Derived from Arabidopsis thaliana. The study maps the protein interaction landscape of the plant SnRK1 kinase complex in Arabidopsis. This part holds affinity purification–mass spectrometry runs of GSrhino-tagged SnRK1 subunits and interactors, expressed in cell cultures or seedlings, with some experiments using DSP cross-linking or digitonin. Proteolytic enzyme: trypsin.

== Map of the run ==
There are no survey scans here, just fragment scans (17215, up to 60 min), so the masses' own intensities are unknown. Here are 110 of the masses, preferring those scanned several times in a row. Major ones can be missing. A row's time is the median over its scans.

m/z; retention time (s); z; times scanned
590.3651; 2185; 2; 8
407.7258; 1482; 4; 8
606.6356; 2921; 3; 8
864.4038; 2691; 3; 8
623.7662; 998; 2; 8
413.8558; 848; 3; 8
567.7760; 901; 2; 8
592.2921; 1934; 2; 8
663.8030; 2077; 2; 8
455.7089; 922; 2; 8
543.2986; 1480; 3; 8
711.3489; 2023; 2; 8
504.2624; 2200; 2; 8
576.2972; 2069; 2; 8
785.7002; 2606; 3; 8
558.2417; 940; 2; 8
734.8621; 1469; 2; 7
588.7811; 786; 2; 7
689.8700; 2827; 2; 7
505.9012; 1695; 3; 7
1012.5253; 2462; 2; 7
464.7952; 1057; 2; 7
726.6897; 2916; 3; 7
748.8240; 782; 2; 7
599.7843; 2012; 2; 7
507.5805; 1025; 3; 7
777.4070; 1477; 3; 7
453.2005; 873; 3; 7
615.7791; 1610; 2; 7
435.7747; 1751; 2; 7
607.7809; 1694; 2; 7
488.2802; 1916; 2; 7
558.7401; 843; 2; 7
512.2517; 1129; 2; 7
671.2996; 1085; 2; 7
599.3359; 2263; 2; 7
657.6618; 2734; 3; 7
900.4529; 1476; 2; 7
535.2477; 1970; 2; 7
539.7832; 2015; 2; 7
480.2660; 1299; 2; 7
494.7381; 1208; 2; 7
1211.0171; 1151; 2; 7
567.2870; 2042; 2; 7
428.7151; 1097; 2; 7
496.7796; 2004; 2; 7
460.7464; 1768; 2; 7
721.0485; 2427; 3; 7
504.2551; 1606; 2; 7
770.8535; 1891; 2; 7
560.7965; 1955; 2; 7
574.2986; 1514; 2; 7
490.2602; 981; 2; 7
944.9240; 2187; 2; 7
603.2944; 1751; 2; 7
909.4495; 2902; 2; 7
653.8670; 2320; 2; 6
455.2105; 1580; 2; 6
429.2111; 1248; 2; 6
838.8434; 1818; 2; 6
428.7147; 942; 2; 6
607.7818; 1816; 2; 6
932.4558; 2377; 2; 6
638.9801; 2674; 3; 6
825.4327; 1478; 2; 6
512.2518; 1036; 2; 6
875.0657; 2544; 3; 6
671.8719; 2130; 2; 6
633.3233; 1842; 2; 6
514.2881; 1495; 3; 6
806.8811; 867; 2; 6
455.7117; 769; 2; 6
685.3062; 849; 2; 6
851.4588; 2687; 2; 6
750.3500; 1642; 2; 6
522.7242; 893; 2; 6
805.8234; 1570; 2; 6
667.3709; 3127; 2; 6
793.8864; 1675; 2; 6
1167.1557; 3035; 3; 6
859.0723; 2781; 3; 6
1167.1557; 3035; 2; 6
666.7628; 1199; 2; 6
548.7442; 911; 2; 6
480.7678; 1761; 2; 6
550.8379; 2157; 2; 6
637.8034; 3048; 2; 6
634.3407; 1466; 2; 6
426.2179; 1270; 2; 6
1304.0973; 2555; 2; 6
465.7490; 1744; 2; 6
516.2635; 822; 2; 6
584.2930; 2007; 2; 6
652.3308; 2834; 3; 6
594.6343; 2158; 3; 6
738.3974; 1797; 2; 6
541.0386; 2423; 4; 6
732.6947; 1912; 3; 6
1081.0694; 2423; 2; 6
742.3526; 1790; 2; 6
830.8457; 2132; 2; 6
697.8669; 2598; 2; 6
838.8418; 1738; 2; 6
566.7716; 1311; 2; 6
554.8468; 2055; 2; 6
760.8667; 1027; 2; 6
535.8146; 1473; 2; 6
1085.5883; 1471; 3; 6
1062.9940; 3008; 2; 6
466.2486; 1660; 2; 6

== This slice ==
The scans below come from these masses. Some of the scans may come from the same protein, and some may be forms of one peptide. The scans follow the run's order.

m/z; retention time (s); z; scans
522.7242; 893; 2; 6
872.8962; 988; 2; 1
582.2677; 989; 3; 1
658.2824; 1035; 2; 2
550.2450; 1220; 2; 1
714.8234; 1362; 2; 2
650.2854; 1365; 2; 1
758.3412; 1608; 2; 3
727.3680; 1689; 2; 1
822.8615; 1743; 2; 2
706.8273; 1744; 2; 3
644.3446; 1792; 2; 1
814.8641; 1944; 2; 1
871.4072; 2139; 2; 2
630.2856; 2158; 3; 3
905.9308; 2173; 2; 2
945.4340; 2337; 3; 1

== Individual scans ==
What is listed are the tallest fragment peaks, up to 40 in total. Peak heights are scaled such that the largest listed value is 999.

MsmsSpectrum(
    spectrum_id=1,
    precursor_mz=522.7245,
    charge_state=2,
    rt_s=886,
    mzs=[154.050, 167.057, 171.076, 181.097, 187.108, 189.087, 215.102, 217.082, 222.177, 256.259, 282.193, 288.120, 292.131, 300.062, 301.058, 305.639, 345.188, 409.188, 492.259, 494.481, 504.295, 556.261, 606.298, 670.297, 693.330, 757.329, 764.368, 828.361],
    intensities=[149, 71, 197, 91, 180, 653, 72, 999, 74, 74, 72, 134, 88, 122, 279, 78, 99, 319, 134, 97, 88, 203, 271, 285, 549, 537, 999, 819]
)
Interpretation: SEASNFSM[+15.9949]R, probability 0.99
Labelled peaks: 189.087 a2, 217.082 b2, 288.120 b3, 345.188 y3-CH4SO, 409.188 y3, 492.259 y4-CH4SO, 556.261 y4, 606.298 y5-CH4SO, 670.297 y5, 693.330 y6-CH4SO, 757.329 y6, 764.368 y7-CH4SO, 828.361 y7

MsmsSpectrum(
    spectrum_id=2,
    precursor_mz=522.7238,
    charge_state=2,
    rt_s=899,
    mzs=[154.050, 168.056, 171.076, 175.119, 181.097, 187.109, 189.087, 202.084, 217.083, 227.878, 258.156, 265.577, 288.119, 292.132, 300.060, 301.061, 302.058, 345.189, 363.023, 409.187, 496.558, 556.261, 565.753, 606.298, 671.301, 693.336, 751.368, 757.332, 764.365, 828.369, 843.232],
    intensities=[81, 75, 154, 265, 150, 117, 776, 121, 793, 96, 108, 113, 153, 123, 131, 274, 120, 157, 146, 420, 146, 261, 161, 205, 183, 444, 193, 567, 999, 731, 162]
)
Same precursor as scan 1 and at about the same time. Recurring here: that scan's b2, b3, y3, y4, y6 and y7.
Interpretation: SEASNFSM[+15.9949]R, probability 0.99
Labelled peaks: 175.119 y1, 189.087 a2, 202.084 internal SN, 217.083 b2, 258.156 y2-CH4SO, 288.119 b3, 345.189 y3-CH4SO, 409.187 y3, 556.261 y4, 606.298 y5-CH4SO, 693.336 y6-CH4SO, 757.332 y6, 764.365 y7-CH4SO, 828.369 y7

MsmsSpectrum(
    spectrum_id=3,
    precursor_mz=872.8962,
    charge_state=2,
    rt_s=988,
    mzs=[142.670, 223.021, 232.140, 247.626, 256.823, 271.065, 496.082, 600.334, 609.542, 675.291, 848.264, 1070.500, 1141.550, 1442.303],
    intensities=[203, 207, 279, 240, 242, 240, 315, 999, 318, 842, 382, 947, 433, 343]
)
Interpretation: GESSDKAPEEDPVQEK, probability 0.60
Labelled peaks: 600.334 y5, 675.291 b7, 1070.500 y9, 1141.550 y10

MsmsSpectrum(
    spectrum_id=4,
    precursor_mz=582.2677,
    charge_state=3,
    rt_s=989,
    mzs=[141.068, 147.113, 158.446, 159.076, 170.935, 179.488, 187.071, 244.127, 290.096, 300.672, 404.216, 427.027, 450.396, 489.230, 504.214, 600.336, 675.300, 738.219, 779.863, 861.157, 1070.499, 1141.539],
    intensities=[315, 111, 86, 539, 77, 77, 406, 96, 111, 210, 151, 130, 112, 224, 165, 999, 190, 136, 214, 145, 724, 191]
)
Interpretation: GESSDKAPEEDPVQEK, probability 0.90
Labelled peaks: 147.113 y1, 159.076 a2, 187.071 b2, 244.127 internal DK, 300.672 y5²⁺, 404.216 y3, 600.336 y5, 675.300 b7, 779.863 y14²⁺, 1070.499 y9, 1141.539 y10

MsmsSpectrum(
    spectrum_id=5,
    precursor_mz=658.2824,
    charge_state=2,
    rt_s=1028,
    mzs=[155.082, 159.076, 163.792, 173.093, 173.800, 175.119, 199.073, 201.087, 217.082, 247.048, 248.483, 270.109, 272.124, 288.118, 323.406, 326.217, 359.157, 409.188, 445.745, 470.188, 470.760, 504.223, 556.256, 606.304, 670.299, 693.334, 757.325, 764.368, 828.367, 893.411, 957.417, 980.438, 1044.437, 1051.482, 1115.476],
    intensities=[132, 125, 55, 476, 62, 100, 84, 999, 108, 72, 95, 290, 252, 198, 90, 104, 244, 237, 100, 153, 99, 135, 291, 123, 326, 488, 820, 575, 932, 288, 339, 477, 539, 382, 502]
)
Relative to scan 1, this peptide measures about 271.12 Da heavier. Shared peaks include that scan's y3, y4, y5, y6 and y7.
Interpretation: AEASEASNFSM[+15.9949]R, probability 0.99
Labelled peaks: 159.076 internal AS, 173.093 a2, 175.119 y1, 199.073 internal SE-H2O, 201.087 b2, 217.082 internal SE, 270.109 internal EAS-H2O, 272.124 b3, 288.118 internal EAS, 359.157 b4, 409.188 y3, 470.188 b5-H2O, 556.256 y4, 606.304 y5-CH4SO, 670.299 y5, 693.334 y6-CH4SO, 757.325 y6, 764.368 y7-CH4SO, 828.367 y7, 893.411 y8-CH4SO, 957.417 y8, 980.438 y9-CH4SO, 1044.437 y9, 1051.482 y10-CH4SO, 1115.476 y10

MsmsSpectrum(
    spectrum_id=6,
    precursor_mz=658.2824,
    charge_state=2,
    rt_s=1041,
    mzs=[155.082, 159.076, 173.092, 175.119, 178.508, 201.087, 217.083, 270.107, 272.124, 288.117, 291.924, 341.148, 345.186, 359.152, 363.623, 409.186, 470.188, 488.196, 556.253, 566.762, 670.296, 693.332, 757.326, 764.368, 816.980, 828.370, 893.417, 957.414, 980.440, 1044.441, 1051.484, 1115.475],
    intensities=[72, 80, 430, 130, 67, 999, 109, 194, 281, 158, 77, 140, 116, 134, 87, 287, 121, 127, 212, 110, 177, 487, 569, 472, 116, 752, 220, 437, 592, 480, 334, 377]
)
Same precursor as scan 5 and at about the same time. Shared peaks include that scan's y3, y4, y5, y6, y7, y8, y9 and y10.
Interpretation: AEASEASNFSM[+15.9949]R, probability 0.99
Labelled peaks: 159.076 internal AS, 173.092 a2, 175.119 y1, 201.087 b2, 217.083 internal SE, 270.107 internal EAS-H2O, 272.124 b3, 288.117 internal EAS, 341.148 b4-H2O, 345.186 y3-CH4SO, 359.152 b4, 409.186 y3, 470.188 b5-H2O, 488.196 b5, 556.253 y4, 670.296 y5, 693.332 y6-CH4SO, 757.326 y6, 764.368 y7-CH4SO, 828.370 y7, 893.417 y8-CH4SO, 957.414 y8, 980.440 y9-CH4SO, 1044.441 y9, 1051.484 y10-CH4SO, 1115.475 y10

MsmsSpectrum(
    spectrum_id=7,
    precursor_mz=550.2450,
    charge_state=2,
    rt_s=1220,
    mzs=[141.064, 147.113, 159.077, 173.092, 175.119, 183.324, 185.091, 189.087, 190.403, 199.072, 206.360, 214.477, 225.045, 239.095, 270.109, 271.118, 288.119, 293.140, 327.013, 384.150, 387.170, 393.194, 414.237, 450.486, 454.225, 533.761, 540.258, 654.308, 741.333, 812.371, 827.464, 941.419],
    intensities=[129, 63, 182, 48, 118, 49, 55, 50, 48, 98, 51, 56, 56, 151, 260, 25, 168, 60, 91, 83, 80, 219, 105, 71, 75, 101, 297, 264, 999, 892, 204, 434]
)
Interpretation: ASEASNFSMR, probability 0.99
Labelled peaks: 141.064 b2-H2O, 159.077 b2, 175.119 y1, 270.109 b3-H2O, 288.119 b3, 393.194 y3, 540.258 y4, 654.308 y5, 741.333 y6, 812.371 y7, 941.419 y8

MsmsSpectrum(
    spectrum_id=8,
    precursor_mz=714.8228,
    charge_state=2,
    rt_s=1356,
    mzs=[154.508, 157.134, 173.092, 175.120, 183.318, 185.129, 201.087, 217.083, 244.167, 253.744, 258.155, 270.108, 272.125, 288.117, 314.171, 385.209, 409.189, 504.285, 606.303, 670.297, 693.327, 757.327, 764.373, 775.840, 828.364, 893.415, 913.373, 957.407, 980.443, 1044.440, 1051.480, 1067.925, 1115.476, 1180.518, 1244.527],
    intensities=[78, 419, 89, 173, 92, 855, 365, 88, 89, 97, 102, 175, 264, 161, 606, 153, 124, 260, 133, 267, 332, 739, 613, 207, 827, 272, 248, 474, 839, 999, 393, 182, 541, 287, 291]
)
Relative to scan 5, this peptide measures about 113.08 Da heavier. Shared peaks include scan 5's y1, y3, y5, y6, y7, y8, y9 and y10. Moved by the same mass: scan 5's b2 to 314.171 (b3 here), b3 to 385.209 (b4 here).
Interpretation: LAEASEASNFSM[+15.9949]R, probability 0.99
Labelled peaks: 157.134 a2, 173.092 internal AE-CO, 175.120 y1, 185.129 b2, 201.087 internal AE, 217.083 internal SE, 258.155 y2-CH4SO, 270.108 internal EAS-H2O, 272.125 internal AEA, 288.117 internal EAS, 314.171 b3, 385.209 b4, 409.189 y3, 606.303 y5-CH4SO, 670.297 y5, 693.327 y6-CH4SO, 757.327 y6, 764.373 y7-CH4SO, 828.364 y7, 893.415 y8-CH4SO, 957.407 y8, 980.443 y9-CH4SO, 1044.440 y9, 1051.480 y10-CH4SO, 1115.476 y10, 1180.518 y11-CH4SO, 1244.527 y11

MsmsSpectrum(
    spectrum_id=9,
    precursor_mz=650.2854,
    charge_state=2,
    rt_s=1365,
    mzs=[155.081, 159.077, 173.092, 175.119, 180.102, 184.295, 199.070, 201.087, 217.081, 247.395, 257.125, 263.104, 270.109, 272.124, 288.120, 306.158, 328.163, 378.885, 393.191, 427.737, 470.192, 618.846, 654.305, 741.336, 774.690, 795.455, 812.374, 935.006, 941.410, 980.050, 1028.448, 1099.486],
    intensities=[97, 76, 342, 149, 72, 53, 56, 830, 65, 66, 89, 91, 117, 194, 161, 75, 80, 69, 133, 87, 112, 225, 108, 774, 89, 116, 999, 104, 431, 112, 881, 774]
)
Against scan 5, this peptide measures about 15.99 Da lighter. Shared peaks include that scan's b2, b3 and y1. Shifted by that mass: that scan's y3 to 393.191, y5 to 654.305, y6 to 741.336, y7 to 812.374, y8 to 941.410.
Interpretation: AEASEASNFSMR, probability 0.99
Labelled peaks: 159.077 internal AS, 173.092 a2, 175.119 y1, 199.070 internal SE-H2O, 201.087 b2, 217.081 internal SE, 270.109 internal EAS-H2O, 272.124 b3, 288.120 internal EAS, 306.158 y2, 393.191 y3, 470.192 b5-H2O, 654.305 y5, 741.336 y6, 812.374 y7, 941.410 y8, 1028.448 y9, 1099.486 y10

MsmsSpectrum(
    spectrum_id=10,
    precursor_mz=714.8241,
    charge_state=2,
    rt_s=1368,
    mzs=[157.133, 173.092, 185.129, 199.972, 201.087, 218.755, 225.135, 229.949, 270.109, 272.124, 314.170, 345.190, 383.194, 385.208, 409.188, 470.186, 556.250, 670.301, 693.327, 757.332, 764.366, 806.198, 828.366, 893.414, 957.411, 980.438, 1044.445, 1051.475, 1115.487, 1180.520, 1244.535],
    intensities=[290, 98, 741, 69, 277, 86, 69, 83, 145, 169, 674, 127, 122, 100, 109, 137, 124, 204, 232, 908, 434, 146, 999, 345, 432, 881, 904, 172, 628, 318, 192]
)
The same precursor as scan 8 and at about the same time. Recurring here: scan 8's y3, y5, y6, y7, y8, y9, y10 and y11.
Interpretation: LAEASEASNFSM[+15.9949]R, probability 0.99
Labelled peaks: 157.133 a2, 173.092 internal AE-CO, 185.129 b2, 201.087 internal AE, 272.124 internal AEA, 314.170 b3, 345.190 y3-CH4SO, 385.208 b4, 409.188 y3, 556.250 y4, 670.301 y5, 757.332 y6, 764.366 y7-CH4SO, 828.366 y7, 893.414 y8-CH4SO, 957.411 y8, 1044.445 y9, 1115.487 y10, 1180.520 y11-CH4SO, 1244.535 y11

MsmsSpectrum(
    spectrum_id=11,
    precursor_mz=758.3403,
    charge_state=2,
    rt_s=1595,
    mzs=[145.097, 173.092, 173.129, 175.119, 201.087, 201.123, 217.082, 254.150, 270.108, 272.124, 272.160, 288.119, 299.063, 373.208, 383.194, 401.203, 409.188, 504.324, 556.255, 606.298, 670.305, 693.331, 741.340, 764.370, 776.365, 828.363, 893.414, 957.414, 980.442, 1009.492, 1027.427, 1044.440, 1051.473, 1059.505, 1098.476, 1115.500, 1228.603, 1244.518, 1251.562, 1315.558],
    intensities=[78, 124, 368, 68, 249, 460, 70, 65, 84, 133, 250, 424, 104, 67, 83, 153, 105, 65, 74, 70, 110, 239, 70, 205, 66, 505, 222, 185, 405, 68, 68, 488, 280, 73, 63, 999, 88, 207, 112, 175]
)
Relative to scan 10, this peptide measures about 87.03 Da heavier. Recurring here: that scan's y3, y4, y5, y7, y8, y9 and y11. Moved by the same mass: scan 10's b2 to 272.160 (b3 here), b3 to 401.203 (b4 here).
Interpretation: SLAEASEASNFSM[+15.9949]R, probability 0.99
Labelled peaks: 173.092 internal AE-CO, 173.129 a2, 175.119 y1, 201.087 internal AE, 201.123 b2, 217.082 internal SE, 254.150 b3-H2O, 270.108 internal EAS-H2O, 272.124 internal AEA, 272.160 b3, 288.119 internal EAS, 373.208 a4, 383.194 b4-H2O, 401.203 b4, 409.188 y3, 556.255 y4, 606.298 y5-CH4SO, 670.305 y5, 693.331 y6-CH4SO, 741.340 b8-H2O, 764.370 y7-CH4SO, 828.363 y7, 893.414 y8-CH4SO, 957.414 y8, 980.442 y9-CH4SO, 1027.427 y9-NH3, 1044.440 y9, 1051.473 y10-CH4SO, 1244.518 y11, 1251.562 y12-CH4SO, 1315.558 y12

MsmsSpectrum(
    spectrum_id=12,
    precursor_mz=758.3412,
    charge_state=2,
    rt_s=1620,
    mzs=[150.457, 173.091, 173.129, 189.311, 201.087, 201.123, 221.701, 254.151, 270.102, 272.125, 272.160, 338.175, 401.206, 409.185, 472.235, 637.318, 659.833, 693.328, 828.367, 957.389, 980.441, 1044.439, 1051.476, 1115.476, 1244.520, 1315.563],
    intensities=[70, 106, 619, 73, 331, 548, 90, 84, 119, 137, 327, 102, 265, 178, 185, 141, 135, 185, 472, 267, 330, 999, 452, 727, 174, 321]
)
Same precursor as scan 11 and at about the same time. Recurring here: that scan's b2, b3, b4, y3, y7, y9, y11 and y12.
Interpretation: SLAEASEASNFSM[+15.9949]R, probability 0.90
Labelled peaks: 173.091 internal AE-CO, 173.129 a2, 201.087 internal AE, 201.123 b2, 254.151 b3-H2O, 272.125 internal AEA, 272.160 b3, 401.206 b4, 409.185 y3, 472.235 b5, 693.328 y6-CH4SO, 828.367 y7, 980.441 y9-CH4SO, 1044.439 y9, 1051.476 y10-CH4SO, 1115.476 y10, 1244.520 y11, 1315.563 y12

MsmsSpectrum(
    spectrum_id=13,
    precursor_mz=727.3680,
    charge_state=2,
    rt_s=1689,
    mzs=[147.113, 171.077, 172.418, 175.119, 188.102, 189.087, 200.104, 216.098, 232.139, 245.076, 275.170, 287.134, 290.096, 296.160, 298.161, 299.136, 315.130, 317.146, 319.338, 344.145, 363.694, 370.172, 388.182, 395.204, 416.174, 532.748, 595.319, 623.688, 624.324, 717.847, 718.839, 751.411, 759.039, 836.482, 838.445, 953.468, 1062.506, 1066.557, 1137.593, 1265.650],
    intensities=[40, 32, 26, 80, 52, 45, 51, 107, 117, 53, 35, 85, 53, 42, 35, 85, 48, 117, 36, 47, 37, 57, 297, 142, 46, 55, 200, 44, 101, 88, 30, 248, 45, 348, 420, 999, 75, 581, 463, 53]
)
Interpretation: TSQAIDSGVTVYGR, probability 0.99
Labelled peaks: 171.077 b2-H2O, 175.119 y1, 188.102 internal SQ-CO, 189.087 b2, 200.104 internal QA, 216.098 internal SQ, 232.139 y2, 287.134 internal SQA, 299.136 b3-H2O, 317.146 b3, 370.172 b4-H2O, 388.182 b4, 395.204 y3, 595.319 y5, 624.324 y12-H2O²⁺, 751.411 y7, 838.445 y8, 953.468 y9, 1066.557 y10, 1137.593 y11, 1265.650 y12

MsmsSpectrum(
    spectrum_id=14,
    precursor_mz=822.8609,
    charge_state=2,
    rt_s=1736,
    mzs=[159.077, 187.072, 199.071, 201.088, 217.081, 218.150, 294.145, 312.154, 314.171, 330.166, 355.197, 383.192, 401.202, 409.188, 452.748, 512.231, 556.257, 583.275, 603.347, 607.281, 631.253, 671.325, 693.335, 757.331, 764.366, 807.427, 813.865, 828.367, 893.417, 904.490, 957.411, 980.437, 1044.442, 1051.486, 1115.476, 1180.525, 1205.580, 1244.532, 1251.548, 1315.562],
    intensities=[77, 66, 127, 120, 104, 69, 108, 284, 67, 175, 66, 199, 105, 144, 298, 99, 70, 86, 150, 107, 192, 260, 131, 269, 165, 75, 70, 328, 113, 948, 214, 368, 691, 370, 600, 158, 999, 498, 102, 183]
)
Relative to scan 12, this peptide measures about 129.04 Da heavier. The peaks in common include that scan's y3, y7, y9, y10, y11 and y12. Shifted by that mass: scan 12's b2 to 330.166 (b3 here), b3 to 401.202 (b4 here).
Interpretation: ESLAEASEASNFSM[+15.9949]R, probability 0.99
Labelled peaks: 159.077 internal AS, 199.071 b2-H2O, 201.088 internal AE, 217.081 b2, 312.154 b3-H2O, 314.171 internal LAE, 330.166 b3, 383.192 b4-H2O, 401.202 b4, 409.188 y3, 512.231 b5-H2O, 556.257 y4, 583.275 b6-H2O, 693.335 y6-CH4SO, 757.331 y6, 764.366 y7-CH4SO, 813.865 precursor-H2O²⁺, 828.367 y7, 893.417 y8-CH4SO, 957.411 y8, 1044.442 y9, 1051.486 y10-CH4SO, 1115.476 y10, 1180.525 y11-CH4SO, 1244.532 y11, 1315.562 y12

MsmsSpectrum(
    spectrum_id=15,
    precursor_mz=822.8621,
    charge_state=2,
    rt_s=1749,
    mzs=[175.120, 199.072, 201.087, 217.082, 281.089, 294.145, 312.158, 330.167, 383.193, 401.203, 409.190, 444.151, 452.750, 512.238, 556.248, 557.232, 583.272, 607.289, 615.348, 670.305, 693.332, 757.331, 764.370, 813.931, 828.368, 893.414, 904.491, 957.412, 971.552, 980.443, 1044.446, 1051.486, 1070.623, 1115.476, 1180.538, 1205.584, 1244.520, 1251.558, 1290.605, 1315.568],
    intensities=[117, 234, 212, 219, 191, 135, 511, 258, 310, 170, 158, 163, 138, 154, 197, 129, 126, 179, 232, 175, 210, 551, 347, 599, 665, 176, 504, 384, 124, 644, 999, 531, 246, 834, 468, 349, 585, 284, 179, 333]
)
The same precursor as scan 14 and at about the same time. The peaks in common include scan 14's y4, y6, y7, y8, y9, y10, y11 and y12.
Interpretation: ESLAEASEASNFSM[+15.9949]R, probability 0.99
Labelled peaks: 175.120 y1, 199.072 b2-H2O, 201.087 internal AE, 217.082 b2, 312.158 b3-H2O, 330.167 b3, 383.193 b4-H2O, 401.203 b4, 409.190 y3, 512.238 b5-H2O, 556.248 y4, 583.272 b6-H2O, 670.305 y5, 693.332 y6-CH4SO, 757.331 y6, 764.370 y7-CH4SO, 828.368 y7, 893.414 y8-CH4SO, 957.412 y8, 980.443 y9-CH4SO, 1044.446 y9, 1051.486 y10-CH4SO, 1115.476 y10, 1244.520 y11, 1251.558 y12-CH4SO, 1315.568 y12

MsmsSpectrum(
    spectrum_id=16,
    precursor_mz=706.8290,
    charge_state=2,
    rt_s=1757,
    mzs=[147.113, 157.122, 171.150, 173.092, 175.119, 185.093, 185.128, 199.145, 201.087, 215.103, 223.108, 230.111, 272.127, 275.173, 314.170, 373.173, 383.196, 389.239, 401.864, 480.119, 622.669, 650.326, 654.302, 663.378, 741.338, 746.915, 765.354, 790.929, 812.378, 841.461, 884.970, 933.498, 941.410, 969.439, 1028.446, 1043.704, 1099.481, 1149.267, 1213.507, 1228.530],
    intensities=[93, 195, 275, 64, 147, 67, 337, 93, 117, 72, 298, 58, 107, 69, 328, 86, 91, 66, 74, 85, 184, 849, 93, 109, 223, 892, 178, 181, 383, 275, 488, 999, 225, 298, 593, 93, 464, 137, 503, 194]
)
Against scan 8, this peptide measures about 15.99 Da lighter. Shared peaks include that scan's b2, b3 and y1. Shifted by that mass: that scan's y5 to 654.302, y6 to 741.338, y7 to 812.378, y8 to 941.410, y9 to 1028.446.
Interpretation: LAEASEASNFSMR, probability 0.99
Labelled peaks: 175.119 y1, 185.128 b2, 314.170 b3, 654.302 y5, 741.338 y6, 812.378 y7, 941.410 y8, 1028.446 y9, 1099.481 y10, 1228.530 y11

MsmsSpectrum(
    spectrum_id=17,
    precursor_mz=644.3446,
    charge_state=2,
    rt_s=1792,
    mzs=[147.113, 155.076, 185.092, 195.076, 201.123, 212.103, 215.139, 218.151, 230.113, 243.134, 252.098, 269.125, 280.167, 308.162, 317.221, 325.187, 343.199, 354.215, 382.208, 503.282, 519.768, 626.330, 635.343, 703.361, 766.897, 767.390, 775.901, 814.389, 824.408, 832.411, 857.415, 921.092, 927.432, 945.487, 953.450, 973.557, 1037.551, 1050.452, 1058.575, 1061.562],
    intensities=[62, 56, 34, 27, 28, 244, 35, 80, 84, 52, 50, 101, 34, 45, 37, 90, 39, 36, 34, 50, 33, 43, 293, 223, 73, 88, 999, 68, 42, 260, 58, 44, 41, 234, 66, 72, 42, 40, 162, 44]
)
Interpretation: QTILEAEGEVAK, probability 0.99
Labelled peaks: 147.113 y1, 201.123 y2-NH3, 212.103 b2-H2O, 215.139 internal TI, 218.151 y2, 230.113 b2, 243.134 internal LE, 317.221 y3, 325.187 b3-H2O, 343.199 b3, 503.282 y5, 635.343 precursor-H2O²⁺, 703.361 y7, 767.390 b7-H2O, 814.389 y8-H2O, 824.408 b8-H2O, 832.411 y8, 945.487 y9, 953.450 b9-H2O, 1058.575 y10

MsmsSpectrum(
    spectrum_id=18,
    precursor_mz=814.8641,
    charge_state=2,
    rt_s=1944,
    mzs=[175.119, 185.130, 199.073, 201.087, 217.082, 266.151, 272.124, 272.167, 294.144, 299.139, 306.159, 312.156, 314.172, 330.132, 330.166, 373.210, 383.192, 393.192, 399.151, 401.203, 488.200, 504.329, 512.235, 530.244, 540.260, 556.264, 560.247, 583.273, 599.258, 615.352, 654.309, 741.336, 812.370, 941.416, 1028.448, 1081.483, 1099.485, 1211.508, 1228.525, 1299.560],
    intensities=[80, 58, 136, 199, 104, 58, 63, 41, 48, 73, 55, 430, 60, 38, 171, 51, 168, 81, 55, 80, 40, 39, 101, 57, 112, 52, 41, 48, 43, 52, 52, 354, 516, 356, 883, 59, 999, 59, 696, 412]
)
Relative to scan 14, the neutral mass is about 15.99 Da lighter. The peaks in common include scan 14's b2, b3 and b4. Shifted by that mass: that scan's y3 to 393.192, y4 to 540.260, y6 to 741.336, y7 to 812.370, y8 to 941.416.
Interpretation: ESLAEASEASNFSMR, probability 0.99
Labelled peaks: 175.119 y1, 185.130 internal LA, 199.073 b2-H2O, 201.087 internal AE, 217.082 b2, 272.124 internal AEA, 306.159 y2, 312.156 b3-H2O, 314.172 internal LAE, 330.166 b3, 373.210 a4, 383.192 b4-H2O, 393.192 y3, 401.203 b4, 512.235 b5-H2O, 530.244 b5, 540.260 y4, 583.273 b6-H2O, 654.309 y5, 741.336 y6, 812.370 y7, 941.416 y8, 1028.448 y9, 1081.483 y10-H2O, 1099.485 y10, 1211.508 y11-NH3, 1228.525 y11, 1299.560 y12

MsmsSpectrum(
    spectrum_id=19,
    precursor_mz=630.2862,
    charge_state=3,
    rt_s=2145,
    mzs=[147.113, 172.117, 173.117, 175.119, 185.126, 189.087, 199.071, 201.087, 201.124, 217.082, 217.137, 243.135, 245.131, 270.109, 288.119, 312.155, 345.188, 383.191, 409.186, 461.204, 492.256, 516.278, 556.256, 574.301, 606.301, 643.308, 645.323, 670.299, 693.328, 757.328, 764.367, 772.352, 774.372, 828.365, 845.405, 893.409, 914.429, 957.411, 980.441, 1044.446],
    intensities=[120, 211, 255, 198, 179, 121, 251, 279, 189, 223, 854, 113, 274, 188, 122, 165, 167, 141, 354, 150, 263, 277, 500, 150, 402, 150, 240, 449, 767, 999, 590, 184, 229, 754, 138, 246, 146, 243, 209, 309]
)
Compared with scan 15, this peptide measures about 244.13 Da heavier. Recurring here: scan 15's y1, y3, y4, y5, y6, y7, y8 and y9. Moved by the same mass: scan 15's b2 to 461.204 (b4 here), b3 to 574.301 (b5 here), b4 to 645.323 (b6 here).
Interpretation: MLESLAEASEASNFSM[+15.9949]R, probability 0.99
Labelled peaks: 175.119 y1, 189.087 internal ES-CO, 199.071 internal ES-H2O, 201.087 internal AE, 201.124 internal SL, 217.082 internal ES, 217.137 a2, 243.135 internal LE, 245.131 b2, 270.109 internal EAS-H2O, 288.119 internal EAS, 345.188 y3-CH4SO, 409.186 y3, 461.204 b4, 492.256 y4-CH4SO, 556.256 y4, 574.301 b5, 606.301 y5-CH4SO, 645.323 b6, 670.299 y5, 693.328 y6-CH4SO, 757.328 y6, 764.367 y7-CH4SO, 774.372 b7, 828.365 y7, 845.405 b8, 893.409 y8-CH4SO, 914.429 b9-H2O, 957.411 y8, 980.441 y9-CH4SO, 1044.446 y9

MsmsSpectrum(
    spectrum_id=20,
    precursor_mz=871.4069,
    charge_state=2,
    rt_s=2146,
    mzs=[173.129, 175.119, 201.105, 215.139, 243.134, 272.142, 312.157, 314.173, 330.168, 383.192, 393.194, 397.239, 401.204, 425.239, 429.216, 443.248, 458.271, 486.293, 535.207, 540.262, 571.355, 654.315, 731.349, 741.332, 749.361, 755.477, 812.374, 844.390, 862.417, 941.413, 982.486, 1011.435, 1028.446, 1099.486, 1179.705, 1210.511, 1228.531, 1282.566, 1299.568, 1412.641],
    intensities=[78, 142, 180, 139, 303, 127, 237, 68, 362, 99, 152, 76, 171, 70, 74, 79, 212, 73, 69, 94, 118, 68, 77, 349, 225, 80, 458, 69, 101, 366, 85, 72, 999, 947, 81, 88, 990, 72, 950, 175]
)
Compared with scan 18, the neutral mass is about 113.09 Da heavier. Recurring here: scan 18's y5, y6, y7, y8, y9, y10, y11 and y12. Moved by the same mass: that scan's b2 to 330.168 (b3 here), b3 to 443.248 (b4 here).
Interpretation: LESLAEASEASNFSMR, probability 0.99
Labelled peaks: 175.119 y1, 215.139 a2, 243.134 b2, 312.157 b3-H2O, 314.173 internal LAE, 330.168 b3, 393.194 y3, 401.204 internal ESLA, 425.239 b4-H2O, 443.248 b4, 540.262 y4, 654.315 y5, 741.332 y6, 812.374 y7, 941.413 y8, 1011.435 y9-NH3, 1028.446 y9, 1099.486 y10, 1210.511 y11-H2O, 1228.531 y11, 1299.568 y12, 1412.641 y13

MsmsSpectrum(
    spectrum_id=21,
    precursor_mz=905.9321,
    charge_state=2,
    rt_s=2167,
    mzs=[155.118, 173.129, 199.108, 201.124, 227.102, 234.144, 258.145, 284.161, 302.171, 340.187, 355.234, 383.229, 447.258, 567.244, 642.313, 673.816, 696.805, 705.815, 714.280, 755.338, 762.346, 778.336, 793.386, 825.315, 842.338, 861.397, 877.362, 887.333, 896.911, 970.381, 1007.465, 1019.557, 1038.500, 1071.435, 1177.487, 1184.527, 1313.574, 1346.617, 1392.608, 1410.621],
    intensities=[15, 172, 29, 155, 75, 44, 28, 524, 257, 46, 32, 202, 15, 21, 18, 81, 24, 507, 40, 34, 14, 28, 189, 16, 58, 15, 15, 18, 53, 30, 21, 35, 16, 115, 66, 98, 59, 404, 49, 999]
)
Interpretation: SLTVPELTQQM[+15.9949]W[+31.9898]DSK, probability 0.90
Labelled peaks: 173.129 a2, 199.108 internal PE-CO, 201.124 b2, 227.102 internal PE, 234.144 y2, 284.161 b3-H2O, 302.171 b3, 340.187 internal PEL, 383.229 b4-H2O, 567.244 y4, 673.816 y11-CH4SO²⁺, 696.805 y11-H2O²⁺, 705.815 y11²⁺, 714.280 y5, 755.338 y12²⁺, 778.336 y6-CH4SO, 825.315 y6-NH3, 842.338 y6, 896.911 precursor-H2O²⁺, 970.381 y7, 1071.435 y8, 1184.527 y9, 1313.574 y10, 1346.617 y11-CH4SO, 1392.608 y11-H2O, 1410.621 y11

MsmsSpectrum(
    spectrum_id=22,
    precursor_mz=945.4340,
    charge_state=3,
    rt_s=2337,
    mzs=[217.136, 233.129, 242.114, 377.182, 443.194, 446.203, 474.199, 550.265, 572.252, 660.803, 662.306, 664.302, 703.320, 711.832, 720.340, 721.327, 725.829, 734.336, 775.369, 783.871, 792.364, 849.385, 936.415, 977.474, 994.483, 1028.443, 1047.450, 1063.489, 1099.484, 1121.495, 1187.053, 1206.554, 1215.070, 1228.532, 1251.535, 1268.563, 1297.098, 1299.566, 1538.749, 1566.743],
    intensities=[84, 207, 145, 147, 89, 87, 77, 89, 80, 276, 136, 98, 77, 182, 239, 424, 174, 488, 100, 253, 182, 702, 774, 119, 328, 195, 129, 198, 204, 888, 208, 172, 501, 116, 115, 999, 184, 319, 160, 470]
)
Interpretation: SGPYGQTFRPDNFVFGQSGAGNNW[+31.9898]AK, probability 0.85
Labelled peaks: 242.114 b3, 377.182 internal QTF, 446.203 internal PYGQ, 474.199 internal PDNF, 550.265 y4, 572.252 b6-H2O, 660.803 b12²⁺, 664.302 y5, 720.340 internal PDNFVF, 721.327 y6, 725.829 b13-NH3²⁺, 734.336 b13²⁺, 783.871 b14²⁺, 792.364 y7, 849.385 y8, 936.415 y9, 994.483 b9, 1047.450 y10-NH3, 1063.489 y19-H2O²⁺, 1121.495 y11, 1187.053 y21²⁺, 1206.554 b11, 1251.535 y12-NH3, 1268.563 y12, 1297.098 y23²⁺, 1538.749 a14, 1566.743 b14

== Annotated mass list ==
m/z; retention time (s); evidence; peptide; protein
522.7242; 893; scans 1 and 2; SEASNFSM[+15.9949]R; TPS7
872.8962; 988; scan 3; GESSDKAPEEDPVQEK (uncertain); TIC110, if the peptide is right
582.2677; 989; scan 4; GESSDKAPEEDPVQEK; TIC110
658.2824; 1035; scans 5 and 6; AEASEASNFSM[+15.9949]R; TPS7
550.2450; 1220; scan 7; ASEASNFSMR; TPS7
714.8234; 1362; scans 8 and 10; LAEASEASNFSM[+15.9949]R; TPS7
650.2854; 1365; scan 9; AEASEASNFSMR; TPS7
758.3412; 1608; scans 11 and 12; SLAEASEASNFSM[+15.9949]R; TPS7
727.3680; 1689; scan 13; TSQAIDSGVTVYGR; RH29
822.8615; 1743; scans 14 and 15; ESLAEASEASNFSM[+15.9949]R; TPS7
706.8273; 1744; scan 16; LAEASEASNFSMR; TPS7
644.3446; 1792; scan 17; QTILEAEGEVAK; RH29
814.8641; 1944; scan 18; ESLAEASEASNFSMR; TPS7
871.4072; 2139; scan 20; LESLAEASEASNFSMR; TPS7
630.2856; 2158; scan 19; MLESLAEASEASNFSM[+15.9949]R; TPS7
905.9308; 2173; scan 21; SLTVPELTQQM[+15.9949]W[+31.9898]DSK; TUBB3 (or a close relative)
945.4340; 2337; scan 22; SGPYGQTFRPDNFVFGQSGAGNNW[+31.9898]AK; TUBB3

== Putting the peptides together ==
- Scans 1, 2, 5, 6, 7, 8, 9, 10, 11, 12, 14, 15, 16, 18, 19 and 20: 8 peptides of Probable alpha,alpha-trehalose-phosphate synthase [UDP-forming] 7 (TPS7, Q9LMI0). These scans cover residues 829-845 of its 851 residues.
- Scans 13 and 17: 2 peptides of Putative DEAD-box ATP-dependent RNA helicase 29 (RH29, O49289). These scans cover residues 414-427 and 516-527 of its 845 residues.
- Scans 21 and 22: 2 peptides of Tubulin beta-3 chain (TUBB3, Q9ASR0). These scans cover residues 78-103 and 283-297 of its 450 residues. 1 of the peptides could also come from a close relative.